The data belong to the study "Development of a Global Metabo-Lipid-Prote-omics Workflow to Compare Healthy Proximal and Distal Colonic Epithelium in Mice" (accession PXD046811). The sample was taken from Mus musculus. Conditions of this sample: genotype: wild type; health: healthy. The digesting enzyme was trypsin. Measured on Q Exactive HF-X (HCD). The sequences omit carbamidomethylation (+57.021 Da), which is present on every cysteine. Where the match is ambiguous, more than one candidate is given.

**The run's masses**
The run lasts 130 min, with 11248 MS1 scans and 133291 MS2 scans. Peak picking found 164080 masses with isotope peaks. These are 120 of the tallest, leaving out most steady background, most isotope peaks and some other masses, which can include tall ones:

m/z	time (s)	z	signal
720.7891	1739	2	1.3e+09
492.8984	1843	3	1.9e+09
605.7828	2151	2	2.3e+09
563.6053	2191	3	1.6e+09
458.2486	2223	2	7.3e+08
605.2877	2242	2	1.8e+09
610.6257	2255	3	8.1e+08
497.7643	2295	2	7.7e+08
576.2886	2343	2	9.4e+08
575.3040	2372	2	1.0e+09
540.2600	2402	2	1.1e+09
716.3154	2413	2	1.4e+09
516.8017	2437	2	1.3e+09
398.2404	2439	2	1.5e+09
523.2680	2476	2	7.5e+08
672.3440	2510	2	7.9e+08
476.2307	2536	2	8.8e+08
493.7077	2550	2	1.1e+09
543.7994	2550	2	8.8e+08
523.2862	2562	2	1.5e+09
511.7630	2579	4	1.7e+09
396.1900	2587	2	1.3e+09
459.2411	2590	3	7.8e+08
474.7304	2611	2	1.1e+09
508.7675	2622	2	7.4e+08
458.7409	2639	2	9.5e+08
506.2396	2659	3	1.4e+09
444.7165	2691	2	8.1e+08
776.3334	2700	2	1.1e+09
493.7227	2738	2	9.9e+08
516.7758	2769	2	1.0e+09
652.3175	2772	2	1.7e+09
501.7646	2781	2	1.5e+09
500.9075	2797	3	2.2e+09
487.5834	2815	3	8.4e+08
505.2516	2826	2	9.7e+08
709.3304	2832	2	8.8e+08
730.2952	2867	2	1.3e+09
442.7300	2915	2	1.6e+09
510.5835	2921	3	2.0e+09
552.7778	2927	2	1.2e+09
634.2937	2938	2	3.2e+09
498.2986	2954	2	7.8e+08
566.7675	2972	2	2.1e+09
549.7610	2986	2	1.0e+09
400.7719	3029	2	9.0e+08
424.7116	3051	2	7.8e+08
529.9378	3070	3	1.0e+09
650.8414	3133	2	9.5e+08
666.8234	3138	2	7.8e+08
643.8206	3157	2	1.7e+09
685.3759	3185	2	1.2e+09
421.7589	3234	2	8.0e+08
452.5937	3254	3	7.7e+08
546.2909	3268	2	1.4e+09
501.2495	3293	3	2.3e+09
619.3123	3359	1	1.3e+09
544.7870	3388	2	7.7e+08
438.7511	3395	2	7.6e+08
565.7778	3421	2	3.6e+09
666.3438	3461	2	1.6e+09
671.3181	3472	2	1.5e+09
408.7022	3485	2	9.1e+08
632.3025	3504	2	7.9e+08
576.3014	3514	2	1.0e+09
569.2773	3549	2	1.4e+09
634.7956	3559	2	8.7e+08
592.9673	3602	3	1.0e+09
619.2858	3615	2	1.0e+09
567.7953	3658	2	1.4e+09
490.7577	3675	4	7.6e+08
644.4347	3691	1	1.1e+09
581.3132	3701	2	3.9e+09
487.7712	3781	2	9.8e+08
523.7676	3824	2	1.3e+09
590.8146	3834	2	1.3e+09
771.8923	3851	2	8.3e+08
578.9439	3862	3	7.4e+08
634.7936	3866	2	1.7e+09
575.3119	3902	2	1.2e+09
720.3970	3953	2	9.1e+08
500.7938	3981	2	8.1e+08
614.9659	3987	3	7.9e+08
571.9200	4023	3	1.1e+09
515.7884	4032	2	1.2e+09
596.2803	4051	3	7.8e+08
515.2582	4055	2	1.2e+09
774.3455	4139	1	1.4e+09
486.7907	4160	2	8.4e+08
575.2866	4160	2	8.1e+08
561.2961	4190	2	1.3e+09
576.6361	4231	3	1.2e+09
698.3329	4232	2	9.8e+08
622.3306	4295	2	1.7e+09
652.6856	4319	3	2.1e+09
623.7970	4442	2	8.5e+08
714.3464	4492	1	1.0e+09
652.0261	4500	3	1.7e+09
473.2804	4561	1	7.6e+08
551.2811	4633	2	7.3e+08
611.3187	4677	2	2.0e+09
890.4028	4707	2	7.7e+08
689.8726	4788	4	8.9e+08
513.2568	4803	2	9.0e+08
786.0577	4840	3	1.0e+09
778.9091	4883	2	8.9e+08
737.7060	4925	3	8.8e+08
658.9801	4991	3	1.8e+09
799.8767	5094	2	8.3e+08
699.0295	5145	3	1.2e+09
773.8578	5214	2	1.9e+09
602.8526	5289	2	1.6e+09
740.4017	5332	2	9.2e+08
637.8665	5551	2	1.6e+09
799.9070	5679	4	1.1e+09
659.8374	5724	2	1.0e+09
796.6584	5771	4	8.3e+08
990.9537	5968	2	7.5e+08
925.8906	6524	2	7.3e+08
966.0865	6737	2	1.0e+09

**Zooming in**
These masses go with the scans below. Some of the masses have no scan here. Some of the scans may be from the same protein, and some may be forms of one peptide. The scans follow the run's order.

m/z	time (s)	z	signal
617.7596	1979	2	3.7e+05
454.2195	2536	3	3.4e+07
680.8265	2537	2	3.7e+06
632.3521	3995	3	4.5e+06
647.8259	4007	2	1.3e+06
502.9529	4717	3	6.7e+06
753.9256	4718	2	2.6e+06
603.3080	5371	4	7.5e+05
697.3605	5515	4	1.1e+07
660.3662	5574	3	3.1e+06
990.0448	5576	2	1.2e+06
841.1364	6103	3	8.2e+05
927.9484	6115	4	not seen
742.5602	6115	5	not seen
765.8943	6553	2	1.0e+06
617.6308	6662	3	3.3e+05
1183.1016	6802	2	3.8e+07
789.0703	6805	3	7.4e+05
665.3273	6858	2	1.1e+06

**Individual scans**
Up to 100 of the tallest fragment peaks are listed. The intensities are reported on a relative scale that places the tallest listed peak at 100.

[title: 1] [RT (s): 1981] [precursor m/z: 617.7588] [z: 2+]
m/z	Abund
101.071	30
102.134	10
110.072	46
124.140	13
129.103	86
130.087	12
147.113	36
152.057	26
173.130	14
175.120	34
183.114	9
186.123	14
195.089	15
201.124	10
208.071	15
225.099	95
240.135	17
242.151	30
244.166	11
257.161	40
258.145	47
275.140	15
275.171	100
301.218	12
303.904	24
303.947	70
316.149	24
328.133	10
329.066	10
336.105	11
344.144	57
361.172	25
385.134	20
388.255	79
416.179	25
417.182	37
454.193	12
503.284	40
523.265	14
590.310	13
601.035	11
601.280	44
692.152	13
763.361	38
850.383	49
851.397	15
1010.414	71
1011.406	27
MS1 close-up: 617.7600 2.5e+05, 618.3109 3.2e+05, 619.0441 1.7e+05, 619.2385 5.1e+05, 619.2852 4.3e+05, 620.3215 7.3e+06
Labelled peaks:
175.120,y1
763.361,y6
850.383,y7
1010.414,y8
225.099,b2
385.134,b3
417.182,y7-NH3^2
110.072,imm H
Putative peptide: SHCSPSPCFR, probability 90%

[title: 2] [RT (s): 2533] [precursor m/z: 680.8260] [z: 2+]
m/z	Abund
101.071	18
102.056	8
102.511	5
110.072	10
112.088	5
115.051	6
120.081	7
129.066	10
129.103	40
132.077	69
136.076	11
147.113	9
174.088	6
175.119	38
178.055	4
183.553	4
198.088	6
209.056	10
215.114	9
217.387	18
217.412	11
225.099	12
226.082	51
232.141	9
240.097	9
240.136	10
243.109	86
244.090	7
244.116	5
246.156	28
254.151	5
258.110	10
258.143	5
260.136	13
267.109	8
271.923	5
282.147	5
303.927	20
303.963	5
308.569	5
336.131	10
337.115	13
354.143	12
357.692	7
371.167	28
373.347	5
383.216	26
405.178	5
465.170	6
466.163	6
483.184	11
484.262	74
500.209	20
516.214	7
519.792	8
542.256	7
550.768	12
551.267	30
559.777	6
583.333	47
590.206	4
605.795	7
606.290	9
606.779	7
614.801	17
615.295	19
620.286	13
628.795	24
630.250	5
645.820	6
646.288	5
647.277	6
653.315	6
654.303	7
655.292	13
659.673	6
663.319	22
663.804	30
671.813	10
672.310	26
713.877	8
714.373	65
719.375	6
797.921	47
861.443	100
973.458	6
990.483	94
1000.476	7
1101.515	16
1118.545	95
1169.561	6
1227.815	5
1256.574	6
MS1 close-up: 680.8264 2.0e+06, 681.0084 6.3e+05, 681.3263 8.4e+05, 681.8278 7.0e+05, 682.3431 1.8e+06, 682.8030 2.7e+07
Labelled peaks:
175.119,y1
246.156,y2
383.216,y3
484.262,y4
583.333,y5
714.373,y6
357.692,y6^2
861.443,y7
990.483,y8
1118.545,y9
559.777,y9^2
243.109,b2
371.167,b3
500.209,b4
647.277,b5
973.458,y8-NH3
1101.515,y9-NH3
550.768,y9-H2O^2
551.267,y9-NH3^2
614.801,y10-H2O^2
615.295,y10-NH3^2
225.099,b2-H2O
226.082,b2-NH3
354.143,b3-NH3
483.184,b4-NH3
630.250,b5-NH3
215.114,a2
671.813,p-H2O^2
672.310,p-NH3^2
240.097,internal-QE-H2O
258.110,internal-QE
405.178,internal-QEF
101.071,imm Q
102.056,imm E
110.072,imm H
112.088,imm R-NH3
120.081,imm F
Putative peptide: NQQEFMVTHAR, probability 99%

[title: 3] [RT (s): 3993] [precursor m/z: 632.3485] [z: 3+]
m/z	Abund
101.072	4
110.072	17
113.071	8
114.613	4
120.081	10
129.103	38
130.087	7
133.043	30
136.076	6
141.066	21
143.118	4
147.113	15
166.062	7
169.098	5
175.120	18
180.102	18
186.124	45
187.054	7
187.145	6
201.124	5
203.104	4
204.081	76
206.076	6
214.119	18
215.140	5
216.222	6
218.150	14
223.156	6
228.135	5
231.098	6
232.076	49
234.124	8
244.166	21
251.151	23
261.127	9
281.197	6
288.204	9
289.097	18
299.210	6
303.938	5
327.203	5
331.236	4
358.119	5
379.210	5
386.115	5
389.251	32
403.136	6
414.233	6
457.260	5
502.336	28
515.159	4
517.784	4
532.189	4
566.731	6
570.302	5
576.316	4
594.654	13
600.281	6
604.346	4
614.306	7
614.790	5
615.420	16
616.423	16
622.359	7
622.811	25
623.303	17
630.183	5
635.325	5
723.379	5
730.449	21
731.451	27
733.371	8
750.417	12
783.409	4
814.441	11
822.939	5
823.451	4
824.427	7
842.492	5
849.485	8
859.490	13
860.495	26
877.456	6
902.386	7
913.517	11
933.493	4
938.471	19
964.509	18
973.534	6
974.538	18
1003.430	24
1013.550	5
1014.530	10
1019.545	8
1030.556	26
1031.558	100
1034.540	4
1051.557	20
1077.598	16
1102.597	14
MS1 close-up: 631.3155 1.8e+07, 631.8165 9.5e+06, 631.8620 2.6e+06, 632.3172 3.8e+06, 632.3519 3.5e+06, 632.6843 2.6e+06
Labelled peaks:
147.113,y1
218.150,y2
331.236,y3
913.517,y8
457.260,y8^2
594.654,y15^3
251.151,b2
379.210,b3
635.325,b5
733.371,b12^2
129.103,y1-H2O
130.087,y1-NH3
201.124,y2-NH3
814.441,y14-NH3^2
414.233,b7-H2O^2
964.509,b8-H2O
223.156,a2
101.072,imm Q
110.072,imm H
Putative peptide: LHQQQPLHPEWAVLAK, probability 90%

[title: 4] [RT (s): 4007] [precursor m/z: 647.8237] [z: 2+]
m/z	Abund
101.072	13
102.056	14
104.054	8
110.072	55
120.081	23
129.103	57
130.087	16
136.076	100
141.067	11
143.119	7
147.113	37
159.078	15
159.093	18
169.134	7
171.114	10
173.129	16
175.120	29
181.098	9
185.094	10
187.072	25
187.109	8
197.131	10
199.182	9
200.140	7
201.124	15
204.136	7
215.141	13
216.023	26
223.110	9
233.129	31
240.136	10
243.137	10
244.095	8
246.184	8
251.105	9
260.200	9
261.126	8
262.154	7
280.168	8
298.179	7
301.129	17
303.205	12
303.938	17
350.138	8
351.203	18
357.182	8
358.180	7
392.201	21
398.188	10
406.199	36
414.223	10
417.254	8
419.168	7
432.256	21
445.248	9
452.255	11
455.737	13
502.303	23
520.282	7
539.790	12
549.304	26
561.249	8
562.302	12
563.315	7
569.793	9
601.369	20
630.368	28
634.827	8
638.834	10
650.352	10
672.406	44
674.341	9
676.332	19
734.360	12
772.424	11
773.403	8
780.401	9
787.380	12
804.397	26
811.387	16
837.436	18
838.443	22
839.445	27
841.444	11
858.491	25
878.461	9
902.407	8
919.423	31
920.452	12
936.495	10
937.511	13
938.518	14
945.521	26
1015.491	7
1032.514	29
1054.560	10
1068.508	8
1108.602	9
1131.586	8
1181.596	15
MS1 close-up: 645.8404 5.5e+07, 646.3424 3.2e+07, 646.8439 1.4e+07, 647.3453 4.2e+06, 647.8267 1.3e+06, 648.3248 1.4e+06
Labelled peaks:
147.113,y1
246.184,y2
303.205,y3
502.303,y5
601.369,y6
672.406,y7
858.491,y8
945.521,y9
1108.602,y10
187.072,b2
350.138,b3
129.103,y1-H2O
130.087,y1-NH3
159.078,a2
638.834,p-H2O^2
101.072,imm Q
102.056,imm E
136.076,imm Y
159.093,imm W
Putative peptide: GEYSWAVAQGVK, probability 99%

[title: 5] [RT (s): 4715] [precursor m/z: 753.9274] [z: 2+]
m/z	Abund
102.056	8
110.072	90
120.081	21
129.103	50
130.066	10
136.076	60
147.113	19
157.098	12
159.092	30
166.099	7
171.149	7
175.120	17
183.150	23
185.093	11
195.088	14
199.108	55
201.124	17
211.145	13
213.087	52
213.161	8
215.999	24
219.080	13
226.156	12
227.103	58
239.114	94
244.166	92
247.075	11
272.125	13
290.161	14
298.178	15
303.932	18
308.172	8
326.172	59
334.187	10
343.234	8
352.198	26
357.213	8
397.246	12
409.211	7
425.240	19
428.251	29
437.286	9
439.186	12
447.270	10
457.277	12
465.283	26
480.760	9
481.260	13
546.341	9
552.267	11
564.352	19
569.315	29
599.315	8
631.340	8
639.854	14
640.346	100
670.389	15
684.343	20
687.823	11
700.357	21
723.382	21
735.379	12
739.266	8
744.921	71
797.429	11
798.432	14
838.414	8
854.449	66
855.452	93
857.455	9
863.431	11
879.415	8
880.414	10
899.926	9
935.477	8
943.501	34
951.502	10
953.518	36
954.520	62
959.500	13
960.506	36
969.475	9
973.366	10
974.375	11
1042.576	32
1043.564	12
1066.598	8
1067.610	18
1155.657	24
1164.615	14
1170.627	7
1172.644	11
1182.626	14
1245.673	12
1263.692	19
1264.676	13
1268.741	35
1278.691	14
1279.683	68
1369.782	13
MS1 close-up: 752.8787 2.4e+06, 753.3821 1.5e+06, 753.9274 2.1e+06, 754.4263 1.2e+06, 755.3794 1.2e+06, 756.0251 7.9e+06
Labelled peaks:
147.113,y1
244.166,y2
343.234,y3
457.277,y4
670.389,y7
943.501,y9
1042.576,y10
1155.657,y11
1268.741,y12
1369.782,y13
239.114,b2
352.198,b3
465.283,b4
564.352,b5
951.502,b9
1164.615,b11
1263.692,b12
129.103,y1-H2O
226.156,y2-H2O
334.187,b3-H2O
447.270,b4-H2O
546.341,b5-H2O
1245.673,b12-H2O
437.286,a4
744.921,p-H2O^2
110.072,imm H
159.092,imm W
Putative peptide: HTIIVSWGGVNVPK, probability 99%

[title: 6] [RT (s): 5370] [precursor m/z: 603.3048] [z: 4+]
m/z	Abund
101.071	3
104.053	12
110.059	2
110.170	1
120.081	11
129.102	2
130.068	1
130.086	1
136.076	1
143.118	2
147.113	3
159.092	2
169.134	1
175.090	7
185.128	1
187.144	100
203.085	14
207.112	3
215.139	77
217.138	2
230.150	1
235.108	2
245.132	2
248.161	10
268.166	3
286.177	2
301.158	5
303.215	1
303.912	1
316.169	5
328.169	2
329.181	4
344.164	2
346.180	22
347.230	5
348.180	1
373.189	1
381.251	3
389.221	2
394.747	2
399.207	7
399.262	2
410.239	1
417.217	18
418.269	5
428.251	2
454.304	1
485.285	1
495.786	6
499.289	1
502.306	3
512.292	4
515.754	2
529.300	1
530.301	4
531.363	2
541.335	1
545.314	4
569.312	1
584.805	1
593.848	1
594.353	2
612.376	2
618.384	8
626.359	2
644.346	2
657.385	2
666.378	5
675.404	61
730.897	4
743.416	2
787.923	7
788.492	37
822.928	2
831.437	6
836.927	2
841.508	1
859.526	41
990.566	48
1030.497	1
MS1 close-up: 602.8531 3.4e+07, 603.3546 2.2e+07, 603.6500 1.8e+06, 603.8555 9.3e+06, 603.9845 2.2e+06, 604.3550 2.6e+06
Labelled peaks: none
Putative peptide: none found
A peptide near this m/z would explain some peaks: TLMALGSLAVTK/2 at m/z 602.85, with y1 147.113, b2 215.139, y2 248.161, b3 346.180, y3 347.230, b4 417.217, y4 418.269, b5 530.301, y6 618.384, y7 675.404, y8 788.492, y9 859.526, y10 990.566

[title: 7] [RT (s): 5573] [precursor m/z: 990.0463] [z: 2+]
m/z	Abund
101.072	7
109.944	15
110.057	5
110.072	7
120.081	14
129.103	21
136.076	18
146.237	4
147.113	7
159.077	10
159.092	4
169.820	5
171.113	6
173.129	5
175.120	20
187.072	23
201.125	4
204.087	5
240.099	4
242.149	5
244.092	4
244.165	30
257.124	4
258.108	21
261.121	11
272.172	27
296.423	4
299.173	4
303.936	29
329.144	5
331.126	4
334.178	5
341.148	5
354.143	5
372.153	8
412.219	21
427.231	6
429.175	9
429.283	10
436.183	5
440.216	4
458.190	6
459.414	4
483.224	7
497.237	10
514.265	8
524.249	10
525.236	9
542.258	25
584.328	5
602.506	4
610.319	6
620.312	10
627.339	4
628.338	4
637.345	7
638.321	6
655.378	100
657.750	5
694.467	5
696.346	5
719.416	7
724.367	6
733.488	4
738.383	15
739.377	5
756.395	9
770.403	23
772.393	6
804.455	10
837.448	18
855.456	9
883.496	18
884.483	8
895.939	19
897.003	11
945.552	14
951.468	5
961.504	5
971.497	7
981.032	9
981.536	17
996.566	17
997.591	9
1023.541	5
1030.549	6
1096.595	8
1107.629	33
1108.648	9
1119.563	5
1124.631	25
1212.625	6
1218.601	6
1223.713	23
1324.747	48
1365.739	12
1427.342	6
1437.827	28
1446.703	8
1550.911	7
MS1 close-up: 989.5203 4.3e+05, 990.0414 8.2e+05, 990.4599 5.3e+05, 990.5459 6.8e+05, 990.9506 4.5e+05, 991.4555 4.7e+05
Labelled peaks:
147.113,y1
244.165,y2
429.283,y4
655.378,y6
770.403,y7
883.496,y8
996.566,y9
1124.631,y10
1223.713,y11
1324.747,y12
1437.827,y13
719.416,y13^2
1550.911,y14
897.003,y17^2
187.072,b2
244.092,b3
372.153,b4
429.175,b5
542.258,b6
756.395,b8
855.456,b9
1096.595,b11
129.103,y1-H2O
354.143,b4-H2O
524.249,b6-H2O
525.236,b6-NH3
638.321,b7-NH3
738.383,b8-H2O
837.448,b9-H2O
159.077,a2
514.265,a6
981.032,p-H2O^2
981.536,p-NH3^2
171.113,internal-GL
173.129,internal-TV-CO
201.125,internal-TV
242.149,internal-QI
257.124,internal-AGQ
299.173,internal-QGL
412.219,internal-PEGK
101.072,imm Q
Putative peptide: DAGQGLLTVQILDPEGKPK, probability 99%

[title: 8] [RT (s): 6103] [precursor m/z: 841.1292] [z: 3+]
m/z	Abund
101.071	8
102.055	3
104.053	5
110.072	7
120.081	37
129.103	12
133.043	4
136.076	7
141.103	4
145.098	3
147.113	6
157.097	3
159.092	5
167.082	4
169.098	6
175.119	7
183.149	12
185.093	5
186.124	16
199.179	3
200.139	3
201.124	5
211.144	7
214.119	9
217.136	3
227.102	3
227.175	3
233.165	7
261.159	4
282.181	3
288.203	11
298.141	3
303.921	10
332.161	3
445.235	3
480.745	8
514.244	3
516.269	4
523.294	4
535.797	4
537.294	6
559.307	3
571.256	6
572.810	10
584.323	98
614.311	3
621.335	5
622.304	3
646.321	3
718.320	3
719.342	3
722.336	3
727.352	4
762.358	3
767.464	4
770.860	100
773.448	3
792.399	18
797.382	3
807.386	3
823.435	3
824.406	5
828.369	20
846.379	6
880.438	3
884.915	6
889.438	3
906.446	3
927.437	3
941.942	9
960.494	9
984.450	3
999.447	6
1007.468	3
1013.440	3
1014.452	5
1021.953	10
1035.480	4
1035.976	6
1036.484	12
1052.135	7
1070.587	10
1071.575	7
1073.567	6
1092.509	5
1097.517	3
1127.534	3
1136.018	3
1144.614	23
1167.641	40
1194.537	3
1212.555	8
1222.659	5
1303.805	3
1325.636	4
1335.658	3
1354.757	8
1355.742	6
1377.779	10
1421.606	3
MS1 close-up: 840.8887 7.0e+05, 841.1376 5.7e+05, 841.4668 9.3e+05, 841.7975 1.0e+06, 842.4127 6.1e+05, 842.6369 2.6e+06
Labelled peaks:
175.119,y1
288.203,y2
773.448,y7
1070.587,y10
535.797,y10^2
1167.641,y11
584.323,y11^2
1377.779,y13
622.304,b6
792.399,b8
445.235,b9^2
960.494,b10
480.745,b10^2
1073.567,b11
537.294,b11^2
1144.614,b12
572.810,b12^2
621.335,b13^2
1354.757,b14
282.181,internal-LPA
298.141,internal-PAE
101.071,imm Q
102.055,imm E
110.072,imm H
Putative peptide: LGDQHAGLPALAPIPPAEVSGLEIR, probability 99%

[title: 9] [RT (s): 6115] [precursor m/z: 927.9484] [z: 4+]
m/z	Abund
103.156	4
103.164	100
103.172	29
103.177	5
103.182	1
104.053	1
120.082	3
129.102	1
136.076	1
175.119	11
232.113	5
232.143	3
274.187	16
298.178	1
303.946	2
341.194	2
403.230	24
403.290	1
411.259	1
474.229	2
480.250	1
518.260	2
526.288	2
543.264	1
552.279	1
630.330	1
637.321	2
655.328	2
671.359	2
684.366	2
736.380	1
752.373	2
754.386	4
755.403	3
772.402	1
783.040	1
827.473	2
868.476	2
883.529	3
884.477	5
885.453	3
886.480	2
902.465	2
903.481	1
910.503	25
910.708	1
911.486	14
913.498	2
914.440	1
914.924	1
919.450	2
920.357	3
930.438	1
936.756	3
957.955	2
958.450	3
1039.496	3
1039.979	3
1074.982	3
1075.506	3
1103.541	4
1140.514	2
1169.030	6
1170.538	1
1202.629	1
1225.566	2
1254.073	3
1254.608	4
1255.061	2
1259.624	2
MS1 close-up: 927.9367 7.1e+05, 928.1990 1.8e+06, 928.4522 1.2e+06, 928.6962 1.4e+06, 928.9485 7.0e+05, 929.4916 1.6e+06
Labelled peaks:
341.194,y3
827.473,y7
914.440,y15^2
957.955,y16^2
1039.496,y17^2
1074.982,y18^2
1140.514,y19^2
1169.030,y20^2
1225.566,y21^2
1254.073,y22^2
474.229,b3
684.366,b5
755.403,b6
902.465,b7
480.250,b8^2
1103.541,b10
552.279,b10^2
1202.629,b11
1259.624,b12
630.330,b12^2
129.102,y1-H2O
884.477,b7-H2O
885.453,b7-NH3
543.264,b10-H2O^2
104.053,imm M
120.082,imm F
136.076,imm Y
958.450,y16^2 13C
Putative peptide: RMWPLAFGSGVGLGMAYSNCQHDFQAPYLLHGK, probability 99%

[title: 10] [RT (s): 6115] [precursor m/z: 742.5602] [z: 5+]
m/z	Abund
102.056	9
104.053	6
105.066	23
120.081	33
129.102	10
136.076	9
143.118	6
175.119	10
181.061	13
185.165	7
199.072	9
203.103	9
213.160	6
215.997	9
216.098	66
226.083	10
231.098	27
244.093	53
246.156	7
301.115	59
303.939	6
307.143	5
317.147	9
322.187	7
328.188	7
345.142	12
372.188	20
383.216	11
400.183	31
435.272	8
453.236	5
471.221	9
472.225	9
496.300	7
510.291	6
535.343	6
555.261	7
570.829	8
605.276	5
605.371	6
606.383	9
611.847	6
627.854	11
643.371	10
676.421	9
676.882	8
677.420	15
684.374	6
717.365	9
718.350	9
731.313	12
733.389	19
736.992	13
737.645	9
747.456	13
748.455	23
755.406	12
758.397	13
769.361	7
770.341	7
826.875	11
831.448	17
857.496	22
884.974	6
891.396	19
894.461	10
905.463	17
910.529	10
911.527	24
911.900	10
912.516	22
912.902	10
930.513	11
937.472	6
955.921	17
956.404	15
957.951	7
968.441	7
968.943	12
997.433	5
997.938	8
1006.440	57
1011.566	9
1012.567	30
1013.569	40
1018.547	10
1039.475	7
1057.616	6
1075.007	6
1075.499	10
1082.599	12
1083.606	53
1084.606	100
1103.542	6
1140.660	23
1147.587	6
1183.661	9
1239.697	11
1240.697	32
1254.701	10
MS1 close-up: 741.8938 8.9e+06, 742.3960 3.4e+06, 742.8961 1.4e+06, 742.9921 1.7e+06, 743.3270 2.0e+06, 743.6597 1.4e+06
The same neutral mass as scan 9, at another charge and at about the same time. Recurring here: scan 9's b5, b6, b10, y16^2 and y17^2.
Labelled peaks:
957.951,y16^2
1039.475,y17^2
1075.007,y18^2
684.374,b5
755.406,b6
1103.542,b10
129.102,y1-H2O
104.053,imm M
120.081,imm F
136.076,imm Y
Putative peptide: RMWPLAFGSGVGLGMAYSNCQHDFQAPYLLHGK, probability 60%; alternatively KERPISMINEASNYNMASDYAVHPMSPVGRTSR, probability 5%
More than one peptide fits the precursor and some of the fragments.
Likely co-fragmented peptide: NEGVATYAAAVLFR/2 at m/z 741.39, with y1 175.119, b2 244.093, b3 301.115, y2 322.187, b4 400.183, y3 435.272, b5 471.221, y7 747.456, y9 1011.566, y10 1082.599

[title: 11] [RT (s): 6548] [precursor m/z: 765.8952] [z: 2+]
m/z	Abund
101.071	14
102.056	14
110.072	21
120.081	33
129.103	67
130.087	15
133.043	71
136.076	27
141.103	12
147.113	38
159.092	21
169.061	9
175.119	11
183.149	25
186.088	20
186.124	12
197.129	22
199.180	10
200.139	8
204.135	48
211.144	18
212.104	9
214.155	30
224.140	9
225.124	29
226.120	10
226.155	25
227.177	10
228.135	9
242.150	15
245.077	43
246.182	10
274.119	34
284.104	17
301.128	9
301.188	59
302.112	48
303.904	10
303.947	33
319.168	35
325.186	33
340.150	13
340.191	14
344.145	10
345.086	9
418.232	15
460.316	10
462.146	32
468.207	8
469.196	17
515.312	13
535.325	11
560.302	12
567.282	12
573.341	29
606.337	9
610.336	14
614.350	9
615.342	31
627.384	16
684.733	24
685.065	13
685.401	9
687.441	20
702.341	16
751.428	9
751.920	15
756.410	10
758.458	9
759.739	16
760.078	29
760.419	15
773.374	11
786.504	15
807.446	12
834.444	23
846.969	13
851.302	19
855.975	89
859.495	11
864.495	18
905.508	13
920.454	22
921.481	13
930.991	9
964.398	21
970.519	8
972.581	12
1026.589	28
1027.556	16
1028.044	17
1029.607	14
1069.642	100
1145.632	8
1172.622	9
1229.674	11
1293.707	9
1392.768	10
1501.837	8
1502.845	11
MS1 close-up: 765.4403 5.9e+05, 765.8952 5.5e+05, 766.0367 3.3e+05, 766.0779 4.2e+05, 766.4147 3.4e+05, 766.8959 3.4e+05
Labelled peaks:
147.113,y1
246.182,y2
460.316,y4
687.441,y6
786.504,y7
972.581,y8
1069.642,y9
535.325,y9^2
1229.674,y10
615.342,y10^2
302.112,b2
462.146,b3
129.103,y1-H2O
130.087,y1-NH3
606.337,y10-H2O^2
284.104,b2-H2O
274.119,a2
610.336,internal-PWVNI
133.043,imm C(cam)
159.092,imm W
Putative peptide: DWCPWVNITLVK, probability 99%
Likely co-fragmented peptide: YHDFGCALLANLFASEGQPGK/3 at m/z 765.70, with y2 204.135, b2 301.128, y3 301.188, y7 702.341, y9 920.454, b8 964.398

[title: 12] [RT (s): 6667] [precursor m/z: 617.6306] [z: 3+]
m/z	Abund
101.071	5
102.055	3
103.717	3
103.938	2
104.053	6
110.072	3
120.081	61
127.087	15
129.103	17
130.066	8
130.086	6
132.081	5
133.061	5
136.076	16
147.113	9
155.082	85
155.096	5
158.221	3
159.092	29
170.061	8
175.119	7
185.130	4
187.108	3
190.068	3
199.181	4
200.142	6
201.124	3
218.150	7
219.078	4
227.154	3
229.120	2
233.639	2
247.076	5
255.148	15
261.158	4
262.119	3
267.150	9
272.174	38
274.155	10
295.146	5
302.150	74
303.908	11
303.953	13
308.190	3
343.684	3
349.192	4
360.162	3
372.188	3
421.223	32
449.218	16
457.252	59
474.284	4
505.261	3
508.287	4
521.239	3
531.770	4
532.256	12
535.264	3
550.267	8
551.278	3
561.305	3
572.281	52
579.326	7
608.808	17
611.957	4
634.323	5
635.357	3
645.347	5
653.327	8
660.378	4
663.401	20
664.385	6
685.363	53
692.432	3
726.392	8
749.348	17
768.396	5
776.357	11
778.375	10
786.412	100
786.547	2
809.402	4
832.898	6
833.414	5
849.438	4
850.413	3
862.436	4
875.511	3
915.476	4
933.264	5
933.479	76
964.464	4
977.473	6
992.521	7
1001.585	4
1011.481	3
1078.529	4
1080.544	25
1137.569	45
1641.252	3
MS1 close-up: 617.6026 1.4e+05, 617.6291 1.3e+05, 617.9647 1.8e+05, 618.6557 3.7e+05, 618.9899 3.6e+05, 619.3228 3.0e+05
Labelled peaks:
147.113,y1
218.150,y2
349.192,y3
535.264,y4
964.464,y7
1078.529,y8
653.327,y10^2
776.357,y12^2
832.898,y13^2
129.103,y1-H2O
130.086,y1-NH3
201.124,y2-NH3
272.174,a2
611.957,p-NH3^3
104.053,imm M
159.092,imm W
Putative peptide: WLDMLNNWDKWMAK, probability 90%

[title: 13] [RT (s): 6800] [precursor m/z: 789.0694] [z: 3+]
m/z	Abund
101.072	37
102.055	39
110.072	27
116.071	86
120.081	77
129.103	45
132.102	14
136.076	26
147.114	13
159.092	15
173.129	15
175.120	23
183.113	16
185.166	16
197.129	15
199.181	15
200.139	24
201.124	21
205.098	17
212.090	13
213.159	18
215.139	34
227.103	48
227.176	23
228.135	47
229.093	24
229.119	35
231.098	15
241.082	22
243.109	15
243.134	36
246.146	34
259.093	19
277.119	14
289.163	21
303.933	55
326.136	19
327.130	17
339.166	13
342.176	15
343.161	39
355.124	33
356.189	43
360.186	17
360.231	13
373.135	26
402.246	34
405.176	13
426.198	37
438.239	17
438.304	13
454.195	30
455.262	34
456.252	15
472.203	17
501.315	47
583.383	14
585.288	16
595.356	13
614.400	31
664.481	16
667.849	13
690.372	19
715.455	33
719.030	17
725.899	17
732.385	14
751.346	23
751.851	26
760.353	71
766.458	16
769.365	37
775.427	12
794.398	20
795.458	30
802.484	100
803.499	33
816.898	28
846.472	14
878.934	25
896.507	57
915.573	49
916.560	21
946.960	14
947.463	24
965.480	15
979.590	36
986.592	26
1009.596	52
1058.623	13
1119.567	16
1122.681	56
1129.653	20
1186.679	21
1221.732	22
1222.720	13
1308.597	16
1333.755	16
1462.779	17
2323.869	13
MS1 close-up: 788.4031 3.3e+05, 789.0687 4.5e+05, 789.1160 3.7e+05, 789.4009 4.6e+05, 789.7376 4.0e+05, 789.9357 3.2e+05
Labelled peaks:
132.102,y1
246.146,y2
360.186,y3
259.093,b2
373.135,b3
472.203,b4
426.198,b7^2
1308.597,b11
769.365,b13^2
946.960,b16^2
228.135,y2-H2O
229.119,y2-NH3
342.176,y3-H2O
343.161,y3-NH3
455.262,y4-H2O
456.252,y4-NH3
585.288,y5-NH3
241.082,b2-H2O
355.124,b3-H2O
454.195,b4-H2O
760.353,b13-H2O^2
816.898,b14-H2O^2
102.055,a1
231.098,a2
101.072,imm Q
110.072,imm H
947.463,b16^2 13C
Putative peptide: EENVEIHQTLDQTLLELNNL, probability 99%
Likely co-fragmented peptide: KPLVIIAEDVDGEALSTLVLNR/3 at m/z 789.12, with y1 175.120, y2 289.163, y3 402.246, b4 438.304, y4 501.315, y5 614.400, y9 986.592

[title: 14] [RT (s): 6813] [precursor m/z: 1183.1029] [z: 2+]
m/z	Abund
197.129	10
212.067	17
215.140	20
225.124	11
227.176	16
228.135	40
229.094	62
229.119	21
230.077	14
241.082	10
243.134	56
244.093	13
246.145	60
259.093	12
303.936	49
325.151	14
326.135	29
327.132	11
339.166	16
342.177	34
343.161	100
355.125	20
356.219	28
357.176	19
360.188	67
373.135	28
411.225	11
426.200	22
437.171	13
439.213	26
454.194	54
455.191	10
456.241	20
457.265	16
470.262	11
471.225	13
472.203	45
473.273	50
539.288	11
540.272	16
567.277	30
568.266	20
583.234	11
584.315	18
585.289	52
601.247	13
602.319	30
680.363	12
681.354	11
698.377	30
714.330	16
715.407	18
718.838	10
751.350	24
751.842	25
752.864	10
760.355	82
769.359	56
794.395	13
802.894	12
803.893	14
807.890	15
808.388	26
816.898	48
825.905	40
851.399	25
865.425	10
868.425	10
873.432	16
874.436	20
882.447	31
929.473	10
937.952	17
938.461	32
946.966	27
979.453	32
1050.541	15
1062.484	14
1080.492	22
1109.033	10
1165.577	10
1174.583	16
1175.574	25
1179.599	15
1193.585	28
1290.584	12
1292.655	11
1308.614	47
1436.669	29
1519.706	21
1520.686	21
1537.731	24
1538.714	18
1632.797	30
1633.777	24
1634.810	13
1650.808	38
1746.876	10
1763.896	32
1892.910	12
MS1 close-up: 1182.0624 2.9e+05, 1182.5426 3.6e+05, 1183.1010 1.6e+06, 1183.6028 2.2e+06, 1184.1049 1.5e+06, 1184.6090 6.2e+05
The same neutral mass as scan 13, at another charge and at about the same time. The peaks in common include that scan's b2, b3, b4, b11, b13^2, b16^2, y2 and y3.
Labelled peaks:
246.145,y2
360.188,y3
473.273,y4
602.319,y5
715.407,y6
259.093,b2
373.135,b3
472.203,b4
601.247,b5
714.330,b6
851.399,b7
979.453,b8
1080.492,b9
1193.585,b10
1308.614,b11
1436.669,b12
718.838,b12^2
1537.731,b13
769.359,b13^2
1650.808,b14
825.905,b14^2
1763.896,b15
882.447,b15^2
1892.910,b16
946.966,b16^2
228.135,y2-H2O
229.119,y2-NH3
342.177,y3-H2O
343.161,y3-NH3
456.241,y4-NH3
584.315,y5-H2O
585.289,y5-NH3
698.377,y6-NH3
241.082,b2-H2O
355.125,b3-H2O
454.194,b4-H2O
583.234,b5-H2O
1062.484,b9-H2O
1175.574,b10-H2O
1290.584,b11-H2O
1519.706,b13-H2O
1520.686,b13-NH3
760.355,b13-H2O^2
1632.797,b14-H2O
1633.777,b14-NH3
816.898,b14-H2O^2
1746.876,b15-NH3
873.432,b15-H2O^2
937.952,b16-H2O^2
938.461,b16-NH3^2
1109.033,b19-NH3^2
1174.583,p-NH3^2
197.129,internal-TL-H2O
215.140,internal-TL
225.124,internal-EI-H2O
227.176,internal-LL
229.094,internal-NN
243.134,internal-EI
244.093,internal-EN
356.219,internal-LLE
357.176,internal-LDQ
457.265,internal-TLLE
470.262,internal-LELN
Putative peptide: EENVEIHQTLDQTLLELNNL, probability 99%

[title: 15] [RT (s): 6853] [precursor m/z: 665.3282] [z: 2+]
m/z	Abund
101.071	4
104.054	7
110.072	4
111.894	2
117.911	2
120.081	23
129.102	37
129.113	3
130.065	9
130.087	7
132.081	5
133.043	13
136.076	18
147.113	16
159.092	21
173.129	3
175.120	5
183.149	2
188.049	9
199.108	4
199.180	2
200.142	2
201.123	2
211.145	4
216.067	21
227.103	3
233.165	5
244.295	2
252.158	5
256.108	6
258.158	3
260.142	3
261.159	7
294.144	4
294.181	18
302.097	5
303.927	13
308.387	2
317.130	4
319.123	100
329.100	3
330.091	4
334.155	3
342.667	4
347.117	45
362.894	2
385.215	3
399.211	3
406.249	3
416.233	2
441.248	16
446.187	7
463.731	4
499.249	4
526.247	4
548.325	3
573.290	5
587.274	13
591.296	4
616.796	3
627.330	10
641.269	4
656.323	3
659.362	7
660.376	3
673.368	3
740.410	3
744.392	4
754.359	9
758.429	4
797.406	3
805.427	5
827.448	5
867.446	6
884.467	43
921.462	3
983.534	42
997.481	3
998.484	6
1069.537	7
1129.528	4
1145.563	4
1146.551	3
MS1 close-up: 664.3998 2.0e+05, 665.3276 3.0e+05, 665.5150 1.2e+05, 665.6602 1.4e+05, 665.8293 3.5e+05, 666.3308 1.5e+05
Labelled peaks:
147.113,y1
294.181,y2
441.248,y3
627.330,y4
740.410,y5
827.448,y6
884.467,y7
983.534,y8
347.117,b2
446.187,b3
129.102,y1-H2O
130.087,y1-NH3
867.446,y7-NH3
133.043,a1
319.123,a2
656.323,p-H2O^2
173.129,internal-SL-CO
201.123,internal-SL
334.155,internal-WF
120.081,imm F
159.092,imm W
Putative peptide: CWVGSLWFFK, probability 99%

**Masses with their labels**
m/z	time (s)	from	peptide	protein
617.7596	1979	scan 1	SHCSPSPCFR	Thbs3
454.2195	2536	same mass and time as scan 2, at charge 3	NQQEFMVTHAR	Plgrkt
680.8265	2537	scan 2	NQQEFMVTHAR	Plgrkt
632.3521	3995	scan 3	LHQQQPLHPEWAVLAK	Mmut
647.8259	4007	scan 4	GEYSWAVAQGVK	Ly75
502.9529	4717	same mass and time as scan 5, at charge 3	HTIIVSWGGVNVPK	Flnc
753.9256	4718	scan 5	HTIIVSWGGVNVPK	Flnc
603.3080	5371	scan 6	unlabelled	-
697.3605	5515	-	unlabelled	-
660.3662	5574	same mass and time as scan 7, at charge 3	DAGQGLLTVQILDPEGKPK	Flnc
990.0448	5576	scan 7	DAGQGLLTVQILDPEGKPK	Flnc
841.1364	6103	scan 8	LGDQHAGLPALAPIPPAEVSGLEIR	Thbs3
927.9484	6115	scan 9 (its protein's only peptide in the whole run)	RMWPLAFGSGVGLGMAYSNCQHDFQAPYLLHGK	Micos10 (rests on one peptide)
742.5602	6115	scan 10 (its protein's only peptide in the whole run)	RMWPLAFGSGVGLGMAYSNCQHDFQAPYLLHGK (uncertain)	Micos10, if the peptide is right (rests on one peptide)
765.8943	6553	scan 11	DWCPWVNITLVK	Zc3hc1
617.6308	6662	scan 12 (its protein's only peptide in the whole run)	WLDMLNNWDKWMAK	Tbc1d10a (rests on one peptide)
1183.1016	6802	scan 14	EENVEIHQTLDQTLLELNNL	Tpm2
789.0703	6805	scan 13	EENVEIHQTLDQTLLELNNL	Tpm2
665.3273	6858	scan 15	CWVGSLWFFK	Wdr77

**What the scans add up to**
- Scans 1 and 8: 2 peptides of Thrombospondin-3 (Thbs3, Q05895). These scans cover residues 147-171 and 276-285 of its 956 residues.
- Scans 5 and 7: 2 peptides of Filamin-C (Flnc, Q8VHX6). These scans cover residues 739-752 and 1569-1587 of its 2726 residues.